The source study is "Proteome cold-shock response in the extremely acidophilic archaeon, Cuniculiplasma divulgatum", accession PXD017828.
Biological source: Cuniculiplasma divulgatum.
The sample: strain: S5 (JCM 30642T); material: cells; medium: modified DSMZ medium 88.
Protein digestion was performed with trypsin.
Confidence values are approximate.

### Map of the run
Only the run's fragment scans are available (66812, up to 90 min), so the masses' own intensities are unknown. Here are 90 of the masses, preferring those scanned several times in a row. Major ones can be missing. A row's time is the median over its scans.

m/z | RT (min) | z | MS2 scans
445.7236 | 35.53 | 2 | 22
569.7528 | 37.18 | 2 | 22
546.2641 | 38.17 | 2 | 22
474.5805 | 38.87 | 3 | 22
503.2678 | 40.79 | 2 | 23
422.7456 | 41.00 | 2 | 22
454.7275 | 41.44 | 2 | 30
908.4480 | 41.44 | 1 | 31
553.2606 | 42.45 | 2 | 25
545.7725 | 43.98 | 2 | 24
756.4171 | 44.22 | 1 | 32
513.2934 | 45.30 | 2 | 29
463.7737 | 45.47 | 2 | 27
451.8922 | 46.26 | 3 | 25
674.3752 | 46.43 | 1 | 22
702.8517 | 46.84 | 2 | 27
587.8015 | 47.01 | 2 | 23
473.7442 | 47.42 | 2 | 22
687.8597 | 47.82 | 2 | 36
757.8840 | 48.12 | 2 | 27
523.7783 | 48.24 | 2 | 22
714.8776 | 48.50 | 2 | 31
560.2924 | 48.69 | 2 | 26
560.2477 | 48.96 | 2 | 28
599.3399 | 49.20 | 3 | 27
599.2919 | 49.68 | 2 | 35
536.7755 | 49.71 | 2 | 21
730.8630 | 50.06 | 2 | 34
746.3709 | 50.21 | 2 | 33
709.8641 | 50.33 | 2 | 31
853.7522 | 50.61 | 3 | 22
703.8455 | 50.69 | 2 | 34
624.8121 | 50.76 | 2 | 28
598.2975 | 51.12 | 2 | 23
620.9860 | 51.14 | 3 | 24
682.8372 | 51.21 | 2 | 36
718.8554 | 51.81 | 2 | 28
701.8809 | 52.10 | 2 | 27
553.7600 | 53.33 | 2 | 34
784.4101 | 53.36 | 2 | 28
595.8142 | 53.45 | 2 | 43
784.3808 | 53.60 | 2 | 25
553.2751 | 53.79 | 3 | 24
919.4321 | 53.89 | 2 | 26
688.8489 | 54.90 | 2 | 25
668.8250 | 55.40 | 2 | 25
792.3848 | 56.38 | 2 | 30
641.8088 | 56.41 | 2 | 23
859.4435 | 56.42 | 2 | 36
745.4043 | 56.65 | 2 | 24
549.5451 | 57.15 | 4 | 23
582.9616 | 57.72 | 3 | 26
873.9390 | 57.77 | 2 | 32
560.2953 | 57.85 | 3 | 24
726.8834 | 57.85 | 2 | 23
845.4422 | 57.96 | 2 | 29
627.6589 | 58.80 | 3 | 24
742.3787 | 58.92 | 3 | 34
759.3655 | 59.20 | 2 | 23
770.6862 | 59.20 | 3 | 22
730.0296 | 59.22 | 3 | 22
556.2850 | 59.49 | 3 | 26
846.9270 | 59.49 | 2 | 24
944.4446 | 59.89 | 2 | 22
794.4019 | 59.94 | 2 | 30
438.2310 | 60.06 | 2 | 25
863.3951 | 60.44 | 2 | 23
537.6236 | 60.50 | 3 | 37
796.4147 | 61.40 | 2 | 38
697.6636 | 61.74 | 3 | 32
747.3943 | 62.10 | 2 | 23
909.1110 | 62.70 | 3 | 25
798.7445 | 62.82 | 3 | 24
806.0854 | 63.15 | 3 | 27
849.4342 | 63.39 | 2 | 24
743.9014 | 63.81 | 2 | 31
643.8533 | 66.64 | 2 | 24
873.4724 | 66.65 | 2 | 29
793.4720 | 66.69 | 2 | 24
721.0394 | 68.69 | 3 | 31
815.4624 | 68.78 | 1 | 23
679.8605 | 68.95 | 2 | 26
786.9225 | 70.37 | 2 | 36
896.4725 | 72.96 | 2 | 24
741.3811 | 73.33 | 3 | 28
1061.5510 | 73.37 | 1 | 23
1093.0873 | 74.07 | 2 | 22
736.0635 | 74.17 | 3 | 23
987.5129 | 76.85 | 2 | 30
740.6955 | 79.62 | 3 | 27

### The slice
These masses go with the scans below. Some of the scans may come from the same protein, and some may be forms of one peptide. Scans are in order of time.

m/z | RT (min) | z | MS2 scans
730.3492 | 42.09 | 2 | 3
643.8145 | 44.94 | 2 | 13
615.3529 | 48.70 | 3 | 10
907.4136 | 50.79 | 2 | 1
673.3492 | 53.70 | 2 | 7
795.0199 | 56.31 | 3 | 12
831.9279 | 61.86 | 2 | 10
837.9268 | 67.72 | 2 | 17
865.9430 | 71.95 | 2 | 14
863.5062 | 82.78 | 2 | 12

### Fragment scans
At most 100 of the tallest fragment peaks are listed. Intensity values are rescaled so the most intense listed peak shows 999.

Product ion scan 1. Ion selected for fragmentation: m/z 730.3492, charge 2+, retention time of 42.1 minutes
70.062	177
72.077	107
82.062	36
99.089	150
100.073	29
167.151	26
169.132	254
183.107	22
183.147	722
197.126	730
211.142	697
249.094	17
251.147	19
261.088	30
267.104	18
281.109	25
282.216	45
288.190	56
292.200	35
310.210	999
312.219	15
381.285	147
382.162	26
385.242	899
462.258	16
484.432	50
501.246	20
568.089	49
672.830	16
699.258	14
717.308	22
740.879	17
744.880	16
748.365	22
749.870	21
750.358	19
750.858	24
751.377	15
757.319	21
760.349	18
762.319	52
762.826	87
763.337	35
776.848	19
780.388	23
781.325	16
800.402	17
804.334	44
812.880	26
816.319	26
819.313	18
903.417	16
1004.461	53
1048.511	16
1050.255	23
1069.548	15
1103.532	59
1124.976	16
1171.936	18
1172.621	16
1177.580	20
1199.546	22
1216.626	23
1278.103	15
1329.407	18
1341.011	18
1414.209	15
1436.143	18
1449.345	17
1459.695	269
Interpreted peaks: 717.308 = y7 | 804.334 = y8 | 903.417 = y9 | 1004.461 = y10 | 1103.532 = y11 | 1216.626 = y12 | 800.402 = b8 | 1459.695 = prec | 70.062 = imm(P)
Call: NEIVTVSGDADDPK
Confidence in the match: 0.90
Alternative assignments: none close

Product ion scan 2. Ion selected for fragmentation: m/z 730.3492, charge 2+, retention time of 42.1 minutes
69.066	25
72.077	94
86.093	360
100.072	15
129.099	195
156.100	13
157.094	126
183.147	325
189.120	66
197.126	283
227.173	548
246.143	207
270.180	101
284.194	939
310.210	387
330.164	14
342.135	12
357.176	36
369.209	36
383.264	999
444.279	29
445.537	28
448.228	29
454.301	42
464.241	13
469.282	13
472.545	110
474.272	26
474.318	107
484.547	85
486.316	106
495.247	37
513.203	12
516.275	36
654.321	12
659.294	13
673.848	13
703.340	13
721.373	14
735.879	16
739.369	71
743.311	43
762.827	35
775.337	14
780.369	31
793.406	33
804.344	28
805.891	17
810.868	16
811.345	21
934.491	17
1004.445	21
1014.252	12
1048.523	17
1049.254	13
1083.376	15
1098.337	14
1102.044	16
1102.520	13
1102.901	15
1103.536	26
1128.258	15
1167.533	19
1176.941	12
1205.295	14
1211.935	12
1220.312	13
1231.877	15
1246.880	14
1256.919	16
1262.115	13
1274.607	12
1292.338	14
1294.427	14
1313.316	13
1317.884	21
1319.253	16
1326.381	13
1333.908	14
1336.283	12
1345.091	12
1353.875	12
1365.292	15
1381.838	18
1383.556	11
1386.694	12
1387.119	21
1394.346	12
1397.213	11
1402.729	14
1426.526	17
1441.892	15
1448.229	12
Same precursor as scan 1 and at about the same time. The peaks in common include scan 1's y8, y10 and y11.
Interpreted peaks: 804.344 = y8 | 1004.445 = y10 | 1103.536 = y11 | 357.176 = b3
Call: NEIVTVSGDADDPK
Confidence in the match: 0.60
Alternative assignments: none close

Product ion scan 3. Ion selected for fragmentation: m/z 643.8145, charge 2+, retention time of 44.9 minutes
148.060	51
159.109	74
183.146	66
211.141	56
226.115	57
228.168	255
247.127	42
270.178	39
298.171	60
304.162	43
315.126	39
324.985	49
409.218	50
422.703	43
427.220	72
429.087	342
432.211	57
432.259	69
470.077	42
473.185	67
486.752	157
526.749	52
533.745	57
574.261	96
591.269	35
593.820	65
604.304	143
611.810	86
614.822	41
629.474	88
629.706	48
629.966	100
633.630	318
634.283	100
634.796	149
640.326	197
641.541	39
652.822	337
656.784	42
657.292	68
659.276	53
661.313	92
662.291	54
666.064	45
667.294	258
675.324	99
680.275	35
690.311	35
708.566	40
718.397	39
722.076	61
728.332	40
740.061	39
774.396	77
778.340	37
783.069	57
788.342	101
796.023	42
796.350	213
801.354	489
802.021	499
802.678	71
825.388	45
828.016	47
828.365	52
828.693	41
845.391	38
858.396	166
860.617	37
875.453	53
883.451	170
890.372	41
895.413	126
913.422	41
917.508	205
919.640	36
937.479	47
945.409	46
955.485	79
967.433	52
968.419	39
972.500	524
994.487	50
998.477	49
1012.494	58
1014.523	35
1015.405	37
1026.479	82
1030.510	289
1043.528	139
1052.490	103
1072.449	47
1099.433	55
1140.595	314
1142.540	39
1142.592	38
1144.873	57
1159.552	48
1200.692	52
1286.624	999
Interpreted peaks: 304.162 = y2 | 675.324 = y5 | 774.396 = y6 | 875.453 = y7 | 972.500 = y8 | 486.752 = y8++ | 315.126 = b3 | 955.485 = y8-NH3 | 1286.624 = prec
Call: EANPTVEELER
Confidence in the match: 0.90
Alternative assignments: none close

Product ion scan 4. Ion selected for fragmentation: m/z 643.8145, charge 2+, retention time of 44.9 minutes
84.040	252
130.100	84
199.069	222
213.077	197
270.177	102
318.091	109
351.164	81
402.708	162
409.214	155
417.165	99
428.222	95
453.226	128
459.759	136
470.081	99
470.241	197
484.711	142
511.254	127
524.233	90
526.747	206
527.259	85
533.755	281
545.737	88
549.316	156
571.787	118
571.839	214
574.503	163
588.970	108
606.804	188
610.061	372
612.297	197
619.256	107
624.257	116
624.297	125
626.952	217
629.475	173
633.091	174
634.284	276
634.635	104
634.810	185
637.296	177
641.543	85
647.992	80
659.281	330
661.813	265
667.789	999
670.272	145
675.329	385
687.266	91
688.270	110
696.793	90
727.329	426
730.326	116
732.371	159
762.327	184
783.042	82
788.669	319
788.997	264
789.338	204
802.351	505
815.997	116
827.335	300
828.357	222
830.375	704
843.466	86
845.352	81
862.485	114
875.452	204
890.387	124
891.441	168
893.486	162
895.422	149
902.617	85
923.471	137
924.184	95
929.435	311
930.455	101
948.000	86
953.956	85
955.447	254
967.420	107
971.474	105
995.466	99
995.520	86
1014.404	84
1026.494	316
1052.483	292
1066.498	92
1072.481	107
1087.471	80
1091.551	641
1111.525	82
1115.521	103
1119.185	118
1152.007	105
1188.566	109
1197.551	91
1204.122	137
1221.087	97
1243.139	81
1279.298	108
Interpreted peaks: 675.329 = y5 | 875.452 = y7 | 612.297 = b6 | 634.810 = prec-H2O++
Call: EANPTVEELER
Confidence in the match: 0.60
Alternative assignments: none close

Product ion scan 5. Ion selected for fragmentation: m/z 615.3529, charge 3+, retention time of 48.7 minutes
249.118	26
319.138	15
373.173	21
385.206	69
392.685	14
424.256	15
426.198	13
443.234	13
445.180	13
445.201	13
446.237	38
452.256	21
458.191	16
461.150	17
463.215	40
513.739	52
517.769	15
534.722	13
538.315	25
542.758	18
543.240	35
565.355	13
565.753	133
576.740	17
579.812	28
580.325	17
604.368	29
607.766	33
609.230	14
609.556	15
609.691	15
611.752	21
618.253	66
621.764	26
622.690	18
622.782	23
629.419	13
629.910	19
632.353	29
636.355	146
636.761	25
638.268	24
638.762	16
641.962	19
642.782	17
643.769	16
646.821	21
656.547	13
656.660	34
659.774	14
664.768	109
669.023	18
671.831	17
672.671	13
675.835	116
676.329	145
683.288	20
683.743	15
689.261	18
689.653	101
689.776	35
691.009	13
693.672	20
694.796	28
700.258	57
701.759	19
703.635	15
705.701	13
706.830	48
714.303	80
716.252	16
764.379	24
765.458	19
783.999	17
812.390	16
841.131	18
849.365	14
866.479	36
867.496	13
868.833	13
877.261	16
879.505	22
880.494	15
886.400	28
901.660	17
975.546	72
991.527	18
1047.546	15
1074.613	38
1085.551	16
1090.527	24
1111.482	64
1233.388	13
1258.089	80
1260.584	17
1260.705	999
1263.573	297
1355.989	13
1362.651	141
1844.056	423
Interpreted peaks: 452.256 = y4 | 565.355 = y5 | 765.458 = y7 | 879.505 = y8 | 538.315 = b5 | 866.479 = b9 | 1074.613 = y11-H2O | 609.691 = prec-NH3+++ | 1844.056 = prec
Call: VRPANTLGGVNSIIAHPK
Confidence in the match: 0.90
Alternative assignments: none close

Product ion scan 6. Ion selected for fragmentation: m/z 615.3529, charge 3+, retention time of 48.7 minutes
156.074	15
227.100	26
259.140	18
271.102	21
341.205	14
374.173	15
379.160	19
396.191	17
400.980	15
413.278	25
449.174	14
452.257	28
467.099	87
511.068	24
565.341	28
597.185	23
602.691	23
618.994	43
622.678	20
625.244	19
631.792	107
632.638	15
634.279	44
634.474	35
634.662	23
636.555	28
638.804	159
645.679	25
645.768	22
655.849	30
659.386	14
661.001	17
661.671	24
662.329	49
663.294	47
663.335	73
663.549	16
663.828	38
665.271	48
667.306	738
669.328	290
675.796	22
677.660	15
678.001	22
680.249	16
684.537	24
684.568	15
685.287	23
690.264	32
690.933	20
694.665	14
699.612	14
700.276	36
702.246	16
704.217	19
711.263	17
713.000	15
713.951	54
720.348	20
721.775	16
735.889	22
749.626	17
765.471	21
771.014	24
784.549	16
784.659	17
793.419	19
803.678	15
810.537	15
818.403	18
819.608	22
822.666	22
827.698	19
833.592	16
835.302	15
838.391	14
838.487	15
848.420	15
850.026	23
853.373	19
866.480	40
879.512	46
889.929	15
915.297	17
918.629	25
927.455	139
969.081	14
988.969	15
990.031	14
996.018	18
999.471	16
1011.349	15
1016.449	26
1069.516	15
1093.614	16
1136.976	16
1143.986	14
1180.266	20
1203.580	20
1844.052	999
Same precursor as scan 5 and at about the same time. Shared peaks include that scan's b9, y4, y5, y7 and y8.
Interpreted peaks: 452.257 = y4 | 565.341 = y5 | 765.471 = y7 | 879.512 = y8 | 866.480 = b9 | 838.487 = a9 | 1844.052 = prec
Call: VRPANTLGGVNSIIAHPK
Confidence in the match: 0.90
Alternative assignments: none close

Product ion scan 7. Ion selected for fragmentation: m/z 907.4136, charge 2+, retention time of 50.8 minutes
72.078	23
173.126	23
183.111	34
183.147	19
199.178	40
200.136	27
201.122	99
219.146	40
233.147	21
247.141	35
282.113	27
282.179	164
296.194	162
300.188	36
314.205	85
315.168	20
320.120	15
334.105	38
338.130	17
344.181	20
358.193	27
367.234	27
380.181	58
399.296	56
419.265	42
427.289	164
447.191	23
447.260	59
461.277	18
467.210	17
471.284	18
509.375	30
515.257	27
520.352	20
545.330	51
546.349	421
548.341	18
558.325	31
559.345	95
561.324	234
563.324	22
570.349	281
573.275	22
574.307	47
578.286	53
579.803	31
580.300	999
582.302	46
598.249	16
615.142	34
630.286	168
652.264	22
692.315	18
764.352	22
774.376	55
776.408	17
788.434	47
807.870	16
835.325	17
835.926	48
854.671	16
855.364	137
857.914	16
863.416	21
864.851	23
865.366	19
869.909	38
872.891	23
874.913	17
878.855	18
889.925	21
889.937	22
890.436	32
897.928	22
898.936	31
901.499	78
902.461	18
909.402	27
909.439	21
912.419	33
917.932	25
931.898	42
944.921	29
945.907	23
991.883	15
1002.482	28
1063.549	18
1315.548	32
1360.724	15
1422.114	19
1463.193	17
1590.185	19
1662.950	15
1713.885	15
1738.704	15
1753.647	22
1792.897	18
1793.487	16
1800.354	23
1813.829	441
Interpreted peaks: 1063.549 = y9 | 1813.829 = prec
Call: TMGTNMDPNTAYQTIR
Confidence in the match: 0.55
Alternative assignments: none close

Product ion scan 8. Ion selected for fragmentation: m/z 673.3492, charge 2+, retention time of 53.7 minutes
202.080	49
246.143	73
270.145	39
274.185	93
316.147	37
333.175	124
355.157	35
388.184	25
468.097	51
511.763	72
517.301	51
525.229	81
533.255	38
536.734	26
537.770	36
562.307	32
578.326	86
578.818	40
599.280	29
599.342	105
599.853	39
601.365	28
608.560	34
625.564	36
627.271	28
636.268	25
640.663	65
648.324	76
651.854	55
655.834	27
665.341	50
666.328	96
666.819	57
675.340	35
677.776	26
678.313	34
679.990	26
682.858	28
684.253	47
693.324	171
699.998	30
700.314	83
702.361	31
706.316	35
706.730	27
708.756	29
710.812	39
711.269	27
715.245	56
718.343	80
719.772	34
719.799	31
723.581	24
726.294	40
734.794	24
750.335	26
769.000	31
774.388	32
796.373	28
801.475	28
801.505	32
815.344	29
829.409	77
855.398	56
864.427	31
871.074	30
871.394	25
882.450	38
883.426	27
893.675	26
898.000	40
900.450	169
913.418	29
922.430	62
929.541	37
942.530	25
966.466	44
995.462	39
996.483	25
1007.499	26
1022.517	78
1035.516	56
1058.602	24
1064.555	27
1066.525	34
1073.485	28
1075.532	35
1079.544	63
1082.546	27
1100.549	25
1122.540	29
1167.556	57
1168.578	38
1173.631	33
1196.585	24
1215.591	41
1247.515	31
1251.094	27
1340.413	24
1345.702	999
Interpreted peaks: nothing assigned
Call: no reliable match

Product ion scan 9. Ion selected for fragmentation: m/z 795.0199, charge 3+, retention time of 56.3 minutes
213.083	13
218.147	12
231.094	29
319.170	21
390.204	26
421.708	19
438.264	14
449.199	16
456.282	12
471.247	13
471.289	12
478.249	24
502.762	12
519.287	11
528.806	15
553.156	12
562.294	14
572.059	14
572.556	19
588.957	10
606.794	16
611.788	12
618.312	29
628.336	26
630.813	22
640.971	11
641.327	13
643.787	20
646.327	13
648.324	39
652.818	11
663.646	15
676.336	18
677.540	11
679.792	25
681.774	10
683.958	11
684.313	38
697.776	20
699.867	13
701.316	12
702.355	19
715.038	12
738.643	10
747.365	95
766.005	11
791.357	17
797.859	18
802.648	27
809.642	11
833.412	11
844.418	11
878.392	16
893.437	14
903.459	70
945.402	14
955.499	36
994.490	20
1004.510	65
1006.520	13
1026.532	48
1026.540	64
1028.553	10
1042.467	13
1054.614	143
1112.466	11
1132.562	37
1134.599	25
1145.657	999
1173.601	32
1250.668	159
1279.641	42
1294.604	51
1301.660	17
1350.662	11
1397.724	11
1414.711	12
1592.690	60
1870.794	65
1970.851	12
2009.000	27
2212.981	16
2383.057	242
Interpreted peaks: 701.316 = y5 | 945.402 = y7 | 1592.690 = y13 | 878.392 = y14++ | 1870.794 = y15 | 1042.467 = y17++ | 2212.981 = y18 | 791.357 = b7 | 684.313 = y5-NH3 | 2383.057 = prec
Call: GIENVDYPGLENHEDFEYSR
Confidence in the match: 0.90
Alternative assignments: none close

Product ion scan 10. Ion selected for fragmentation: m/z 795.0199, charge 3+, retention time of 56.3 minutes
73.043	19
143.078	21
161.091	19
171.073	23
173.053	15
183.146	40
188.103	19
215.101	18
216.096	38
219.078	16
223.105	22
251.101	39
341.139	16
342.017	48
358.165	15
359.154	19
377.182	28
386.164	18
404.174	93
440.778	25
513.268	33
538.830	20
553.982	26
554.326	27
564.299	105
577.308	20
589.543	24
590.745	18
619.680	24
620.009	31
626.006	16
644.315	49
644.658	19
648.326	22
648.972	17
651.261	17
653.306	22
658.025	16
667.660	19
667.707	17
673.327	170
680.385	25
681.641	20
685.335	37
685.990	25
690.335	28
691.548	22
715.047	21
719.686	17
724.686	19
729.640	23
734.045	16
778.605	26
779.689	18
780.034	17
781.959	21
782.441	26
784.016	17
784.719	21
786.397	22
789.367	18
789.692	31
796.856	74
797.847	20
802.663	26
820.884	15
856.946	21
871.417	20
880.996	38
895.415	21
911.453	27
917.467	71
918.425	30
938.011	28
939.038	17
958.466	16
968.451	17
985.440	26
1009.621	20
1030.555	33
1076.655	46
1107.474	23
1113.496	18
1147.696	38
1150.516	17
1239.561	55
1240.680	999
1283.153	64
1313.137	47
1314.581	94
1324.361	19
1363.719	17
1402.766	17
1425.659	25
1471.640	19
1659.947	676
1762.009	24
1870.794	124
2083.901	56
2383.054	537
Interpreted peaks: 796.856 = y13++ | 1870.794 = y15 | 985.440 = y16++ | 2083.901 = y17 | 513.268 = b5 | 2383.054 = prec
Call: GIENVDYPGLENHEDFEYSR
Confidence in the match: 0.60
Alternative assignments: none close

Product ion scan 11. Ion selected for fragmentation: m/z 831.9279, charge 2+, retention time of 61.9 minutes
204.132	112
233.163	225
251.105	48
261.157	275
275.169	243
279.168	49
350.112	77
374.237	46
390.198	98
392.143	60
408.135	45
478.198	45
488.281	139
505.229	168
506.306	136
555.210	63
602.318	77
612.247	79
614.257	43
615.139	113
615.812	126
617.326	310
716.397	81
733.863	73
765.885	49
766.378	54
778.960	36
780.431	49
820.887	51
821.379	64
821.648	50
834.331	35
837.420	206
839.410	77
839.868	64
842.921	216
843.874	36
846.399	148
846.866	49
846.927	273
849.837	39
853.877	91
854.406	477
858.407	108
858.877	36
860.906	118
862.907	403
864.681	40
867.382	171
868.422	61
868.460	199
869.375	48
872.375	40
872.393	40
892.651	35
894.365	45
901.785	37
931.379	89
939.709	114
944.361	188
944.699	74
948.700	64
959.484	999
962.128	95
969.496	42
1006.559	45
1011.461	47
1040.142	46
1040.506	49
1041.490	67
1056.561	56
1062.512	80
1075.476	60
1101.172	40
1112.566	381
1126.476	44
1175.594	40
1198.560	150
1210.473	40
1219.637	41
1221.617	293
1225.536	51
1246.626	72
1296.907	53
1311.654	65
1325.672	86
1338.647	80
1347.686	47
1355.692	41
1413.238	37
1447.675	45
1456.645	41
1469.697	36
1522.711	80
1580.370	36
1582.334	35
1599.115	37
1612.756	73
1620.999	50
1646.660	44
Interpreted peaks: 1062.512 = y9 | 1175.594 = y10 | 1246.626 = y11 | 1347.686 = y12 | 488.281 = b5
Call: TTITALESIDENISR
Confidence in the match: 0.90
Alternative assignments: none close

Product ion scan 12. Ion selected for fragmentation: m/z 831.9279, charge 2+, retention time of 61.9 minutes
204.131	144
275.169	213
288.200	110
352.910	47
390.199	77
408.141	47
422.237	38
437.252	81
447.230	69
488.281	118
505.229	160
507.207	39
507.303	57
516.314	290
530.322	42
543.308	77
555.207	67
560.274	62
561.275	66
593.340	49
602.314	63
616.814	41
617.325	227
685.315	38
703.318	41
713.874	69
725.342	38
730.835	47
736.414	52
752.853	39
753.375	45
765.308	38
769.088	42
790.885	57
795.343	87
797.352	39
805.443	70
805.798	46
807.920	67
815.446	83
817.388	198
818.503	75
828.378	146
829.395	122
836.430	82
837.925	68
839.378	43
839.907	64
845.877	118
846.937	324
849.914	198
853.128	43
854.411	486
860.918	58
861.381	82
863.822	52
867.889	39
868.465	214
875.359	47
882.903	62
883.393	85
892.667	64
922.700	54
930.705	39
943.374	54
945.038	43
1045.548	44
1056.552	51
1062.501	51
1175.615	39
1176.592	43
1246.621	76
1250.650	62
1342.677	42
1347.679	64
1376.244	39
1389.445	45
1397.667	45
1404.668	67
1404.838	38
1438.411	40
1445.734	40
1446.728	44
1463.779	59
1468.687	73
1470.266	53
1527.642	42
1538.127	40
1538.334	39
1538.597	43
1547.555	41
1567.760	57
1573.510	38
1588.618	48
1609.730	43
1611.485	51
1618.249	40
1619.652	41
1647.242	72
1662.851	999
The same precursor as scan 11 and at about the same time. The peaks in common include scan 11's b5, y9, y11 and y12.
Interpreted peaks: 1062.501 = y9 | 1246.621 = y11 | 1347.679 = y12 | 488.281 = b5 | 1045.548 = b10 | 829.395 = y7-NH3 | 1662.851 = prec
Call: TTITALESIDENISR
Confidence in the match: 0.90
Alternative assignments: none close

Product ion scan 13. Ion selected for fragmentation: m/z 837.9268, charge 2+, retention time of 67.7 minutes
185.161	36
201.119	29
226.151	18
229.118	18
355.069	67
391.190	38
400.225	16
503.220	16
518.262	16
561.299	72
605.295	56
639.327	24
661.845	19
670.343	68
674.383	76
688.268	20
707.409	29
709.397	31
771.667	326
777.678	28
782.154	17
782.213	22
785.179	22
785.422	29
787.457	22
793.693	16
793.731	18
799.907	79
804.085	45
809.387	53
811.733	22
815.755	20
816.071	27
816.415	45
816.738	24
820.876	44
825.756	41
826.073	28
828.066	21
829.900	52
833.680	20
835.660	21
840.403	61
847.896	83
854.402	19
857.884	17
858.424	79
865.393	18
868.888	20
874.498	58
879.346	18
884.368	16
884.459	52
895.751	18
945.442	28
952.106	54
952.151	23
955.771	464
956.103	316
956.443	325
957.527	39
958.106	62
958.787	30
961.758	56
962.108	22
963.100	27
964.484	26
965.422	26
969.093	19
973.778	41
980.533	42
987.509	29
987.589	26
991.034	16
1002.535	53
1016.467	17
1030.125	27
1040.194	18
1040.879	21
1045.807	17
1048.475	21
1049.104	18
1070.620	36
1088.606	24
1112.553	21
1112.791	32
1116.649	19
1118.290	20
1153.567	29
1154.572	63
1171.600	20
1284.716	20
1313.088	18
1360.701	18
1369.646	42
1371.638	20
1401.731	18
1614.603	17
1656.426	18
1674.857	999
Interpreted peaks: 391.190 = y3 | 561.299 = y5 | 674.383 = y6 | 787.457 = y7 | 874.498 = y8 | 987.589 = y9 | 1360.701 = y12 | 688.268 = b6 | 1171.600 = b11 | 785.422 = y14-H2O++ | 1153.567 = b11-H2O | 1154.572 = b11-NH3 | 1674.857 = prec
Call: SLNDEELSILGITDR
Confidence in the match: 0.90
Alternative assignments: none close

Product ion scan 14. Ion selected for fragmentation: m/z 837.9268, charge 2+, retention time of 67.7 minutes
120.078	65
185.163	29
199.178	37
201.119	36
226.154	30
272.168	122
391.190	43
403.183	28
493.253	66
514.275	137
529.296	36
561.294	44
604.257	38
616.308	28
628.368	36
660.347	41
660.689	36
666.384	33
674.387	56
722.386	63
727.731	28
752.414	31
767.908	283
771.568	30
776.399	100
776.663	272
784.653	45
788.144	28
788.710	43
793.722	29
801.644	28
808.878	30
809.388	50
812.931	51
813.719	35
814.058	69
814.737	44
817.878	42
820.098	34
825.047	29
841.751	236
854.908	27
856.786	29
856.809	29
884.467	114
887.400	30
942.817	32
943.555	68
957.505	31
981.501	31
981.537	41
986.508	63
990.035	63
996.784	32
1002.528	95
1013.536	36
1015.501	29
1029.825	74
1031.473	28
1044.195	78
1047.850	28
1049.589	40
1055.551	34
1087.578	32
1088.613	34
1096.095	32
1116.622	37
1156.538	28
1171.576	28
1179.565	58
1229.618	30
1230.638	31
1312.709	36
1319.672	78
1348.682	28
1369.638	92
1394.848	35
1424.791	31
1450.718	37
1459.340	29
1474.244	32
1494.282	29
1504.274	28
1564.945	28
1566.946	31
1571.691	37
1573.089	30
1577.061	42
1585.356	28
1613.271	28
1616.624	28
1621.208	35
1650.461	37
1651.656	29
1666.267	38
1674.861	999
The same precursor as scan 13 and at about the same time. The peaks in common include scan 13's b11, y3, y5 and y6.
Interpreted peaks: 391.190 = y3 | 561.294 = y5 | 674.387 = y6 | 1116.622 = y10 | 201.119 = b2 | 1171.576 = b11
Call: SLNDEELSILGITDR
Confidence in the match: 0.90
Alternative assignments: none close

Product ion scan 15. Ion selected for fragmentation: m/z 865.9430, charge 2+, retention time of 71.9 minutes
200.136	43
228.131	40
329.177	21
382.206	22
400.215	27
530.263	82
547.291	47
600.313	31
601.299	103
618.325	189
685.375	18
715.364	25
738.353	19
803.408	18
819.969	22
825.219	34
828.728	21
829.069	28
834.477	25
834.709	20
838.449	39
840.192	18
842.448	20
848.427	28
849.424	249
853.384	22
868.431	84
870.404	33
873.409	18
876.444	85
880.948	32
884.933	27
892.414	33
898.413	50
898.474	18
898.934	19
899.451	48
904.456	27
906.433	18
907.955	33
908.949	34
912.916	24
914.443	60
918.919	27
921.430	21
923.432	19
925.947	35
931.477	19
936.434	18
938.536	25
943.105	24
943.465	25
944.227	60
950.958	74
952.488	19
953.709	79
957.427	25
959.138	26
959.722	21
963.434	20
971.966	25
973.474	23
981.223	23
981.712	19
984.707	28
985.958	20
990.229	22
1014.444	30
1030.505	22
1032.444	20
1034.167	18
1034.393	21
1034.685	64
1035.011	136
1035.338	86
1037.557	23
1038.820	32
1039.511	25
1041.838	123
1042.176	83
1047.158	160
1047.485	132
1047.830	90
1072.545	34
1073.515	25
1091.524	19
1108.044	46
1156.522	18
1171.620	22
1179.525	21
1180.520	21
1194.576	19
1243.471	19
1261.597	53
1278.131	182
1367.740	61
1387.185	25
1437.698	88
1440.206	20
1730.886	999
Interpreted peaks: 1261.597 = y11 | 914.443 = b9 | 1730.886 = prec
Call: LSVGIEDAESIVDDIR
Confidence in the match: 0.45
Alternative assignments: LSVGIEDAESLVDDIR, 0.15
The I/L forms fit the peaks equally well.

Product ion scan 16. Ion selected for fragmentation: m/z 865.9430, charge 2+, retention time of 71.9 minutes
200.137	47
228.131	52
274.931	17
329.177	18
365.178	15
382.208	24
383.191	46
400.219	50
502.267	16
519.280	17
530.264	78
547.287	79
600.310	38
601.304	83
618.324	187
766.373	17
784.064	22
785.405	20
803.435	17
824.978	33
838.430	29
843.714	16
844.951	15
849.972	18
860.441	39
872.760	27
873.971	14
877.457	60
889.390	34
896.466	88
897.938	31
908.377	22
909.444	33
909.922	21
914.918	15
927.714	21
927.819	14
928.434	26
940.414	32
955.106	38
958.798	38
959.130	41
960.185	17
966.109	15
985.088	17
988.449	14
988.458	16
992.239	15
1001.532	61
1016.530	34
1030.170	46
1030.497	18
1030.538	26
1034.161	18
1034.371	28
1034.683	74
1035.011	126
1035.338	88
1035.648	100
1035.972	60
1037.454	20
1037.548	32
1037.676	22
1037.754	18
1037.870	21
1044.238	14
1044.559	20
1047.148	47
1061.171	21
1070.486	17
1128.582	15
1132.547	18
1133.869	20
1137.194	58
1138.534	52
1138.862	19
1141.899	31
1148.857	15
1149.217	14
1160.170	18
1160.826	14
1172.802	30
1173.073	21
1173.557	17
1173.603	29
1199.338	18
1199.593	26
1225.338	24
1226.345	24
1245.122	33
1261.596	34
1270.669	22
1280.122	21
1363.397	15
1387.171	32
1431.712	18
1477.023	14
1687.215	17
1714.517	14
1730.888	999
Interpreted peaks: 1132.547 = y10 | 1261.596 = y11 | 1431.712 = y13 | 785.405 = b8 | 600.310 = y5-NH3 | 1730.888 = prec
Call: LSVGIEDAESIVDDIR
Confidence in the match: 0.70
Alternative assignments: LSVGIEDAESLVDDIR, 0.20
The I/L forms fit the peaks equally well.

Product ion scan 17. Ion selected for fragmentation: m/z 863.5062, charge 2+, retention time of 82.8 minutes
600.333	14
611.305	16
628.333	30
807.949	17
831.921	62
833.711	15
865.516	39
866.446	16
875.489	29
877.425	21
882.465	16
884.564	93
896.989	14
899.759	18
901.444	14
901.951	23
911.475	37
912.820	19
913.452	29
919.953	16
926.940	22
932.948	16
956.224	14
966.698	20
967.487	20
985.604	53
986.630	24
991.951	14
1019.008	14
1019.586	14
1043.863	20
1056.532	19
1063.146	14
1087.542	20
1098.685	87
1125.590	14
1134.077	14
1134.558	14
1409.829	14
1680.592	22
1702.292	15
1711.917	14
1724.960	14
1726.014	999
Interpreted peaks: 884.564 = y8 | 985.604 = y9 | 1098.685 = y10 | 628.333 = b6 | 1409.829 = y13-NH3 | 611.305 = b6-NH3 | 600.333 = a6 | 1726.014 = prec
Call: LDATNILTPIVSVITR
Confidence in the match: 0.30
Alternative assignments: LDATNIITPIVSVITR, 0.30
The I/L forms fit the peaks equally well.

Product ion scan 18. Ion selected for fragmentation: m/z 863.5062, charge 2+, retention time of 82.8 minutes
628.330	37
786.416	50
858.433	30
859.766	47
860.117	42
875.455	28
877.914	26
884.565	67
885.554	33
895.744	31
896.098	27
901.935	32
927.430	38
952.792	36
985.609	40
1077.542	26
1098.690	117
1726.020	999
Interpreted peaks: 884.565 = y8 | 985.609 = y9 | 1098.690 = y10 | 628.330 = b6 | 1726.020 = prec
Call: LDATNILTPIVSVITR
Confidence in the match: 0.30
Alternative assignments: LDATNIITPIVSVITR, 0.30
The I/L forms fit the peaks equally well.

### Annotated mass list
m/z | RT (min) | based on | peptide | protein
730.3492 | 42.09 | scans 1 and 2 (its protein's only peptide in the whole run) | NEIVTVSGDADDPK | Metal-dependent hydrolase of the beta-lactamase superfamily II (A0A1R4A4M1) (rests on one peptide)
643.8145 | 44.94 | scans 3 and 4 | EANPTVEELER | Cystathionine gamma-synthase (A0A1N5TUW0)
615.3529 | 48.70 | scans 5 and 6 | VRPANTLGGVNSIIAHPK | Cystathionine gamma-synthase (A0A1N5TUW0)
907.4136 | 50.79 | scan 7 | TMGTNMDPNTAYQTIR (uncertain) | Cystathionine gamma-synthase (A0A1N5TUW0), if the peptide is right
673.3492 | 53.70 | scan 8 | not assigned | -
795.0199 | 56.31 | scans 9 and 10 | GIENVDYPGLENHEDFEYSR | Cystathionine gamma-synthase (A0A1N5TUW0)
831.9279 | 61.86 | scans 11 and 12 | TTITALESIDENISR | Folylpolyglutamate synthase/dihydrofolate synthase (A0A1N5VNP9)
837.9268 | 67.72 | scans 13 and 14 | SLNDEELSILGITDR | Cystathionine gamma-synthase (A0A1N5TUW0)
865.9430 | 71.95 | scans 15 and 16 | LSVGIEDAESIVDDIR (I or L uncertain) | Cystathionine gamma-synthase (A0A1N5TUW0)
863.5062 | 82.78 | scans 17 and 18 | LDATNILTPIVSVITR (only a guess) | Folylpolyglutamate synthase/dihydrofolate synthase (A0A1N5VNP9), if the peptide is right

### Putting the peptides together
- Scans 3, 5, 6, 9, 13, 14 and 16: 5 peptides of Cystathionine gamma-synthase (CSP5_0699, A0A1N5TUW0). These scans cover residues 43-53, 262-281, 312-329, 335-349 and 353-368 of its 371 residues. Scans 4, 7, 10 and 15 may belong here too.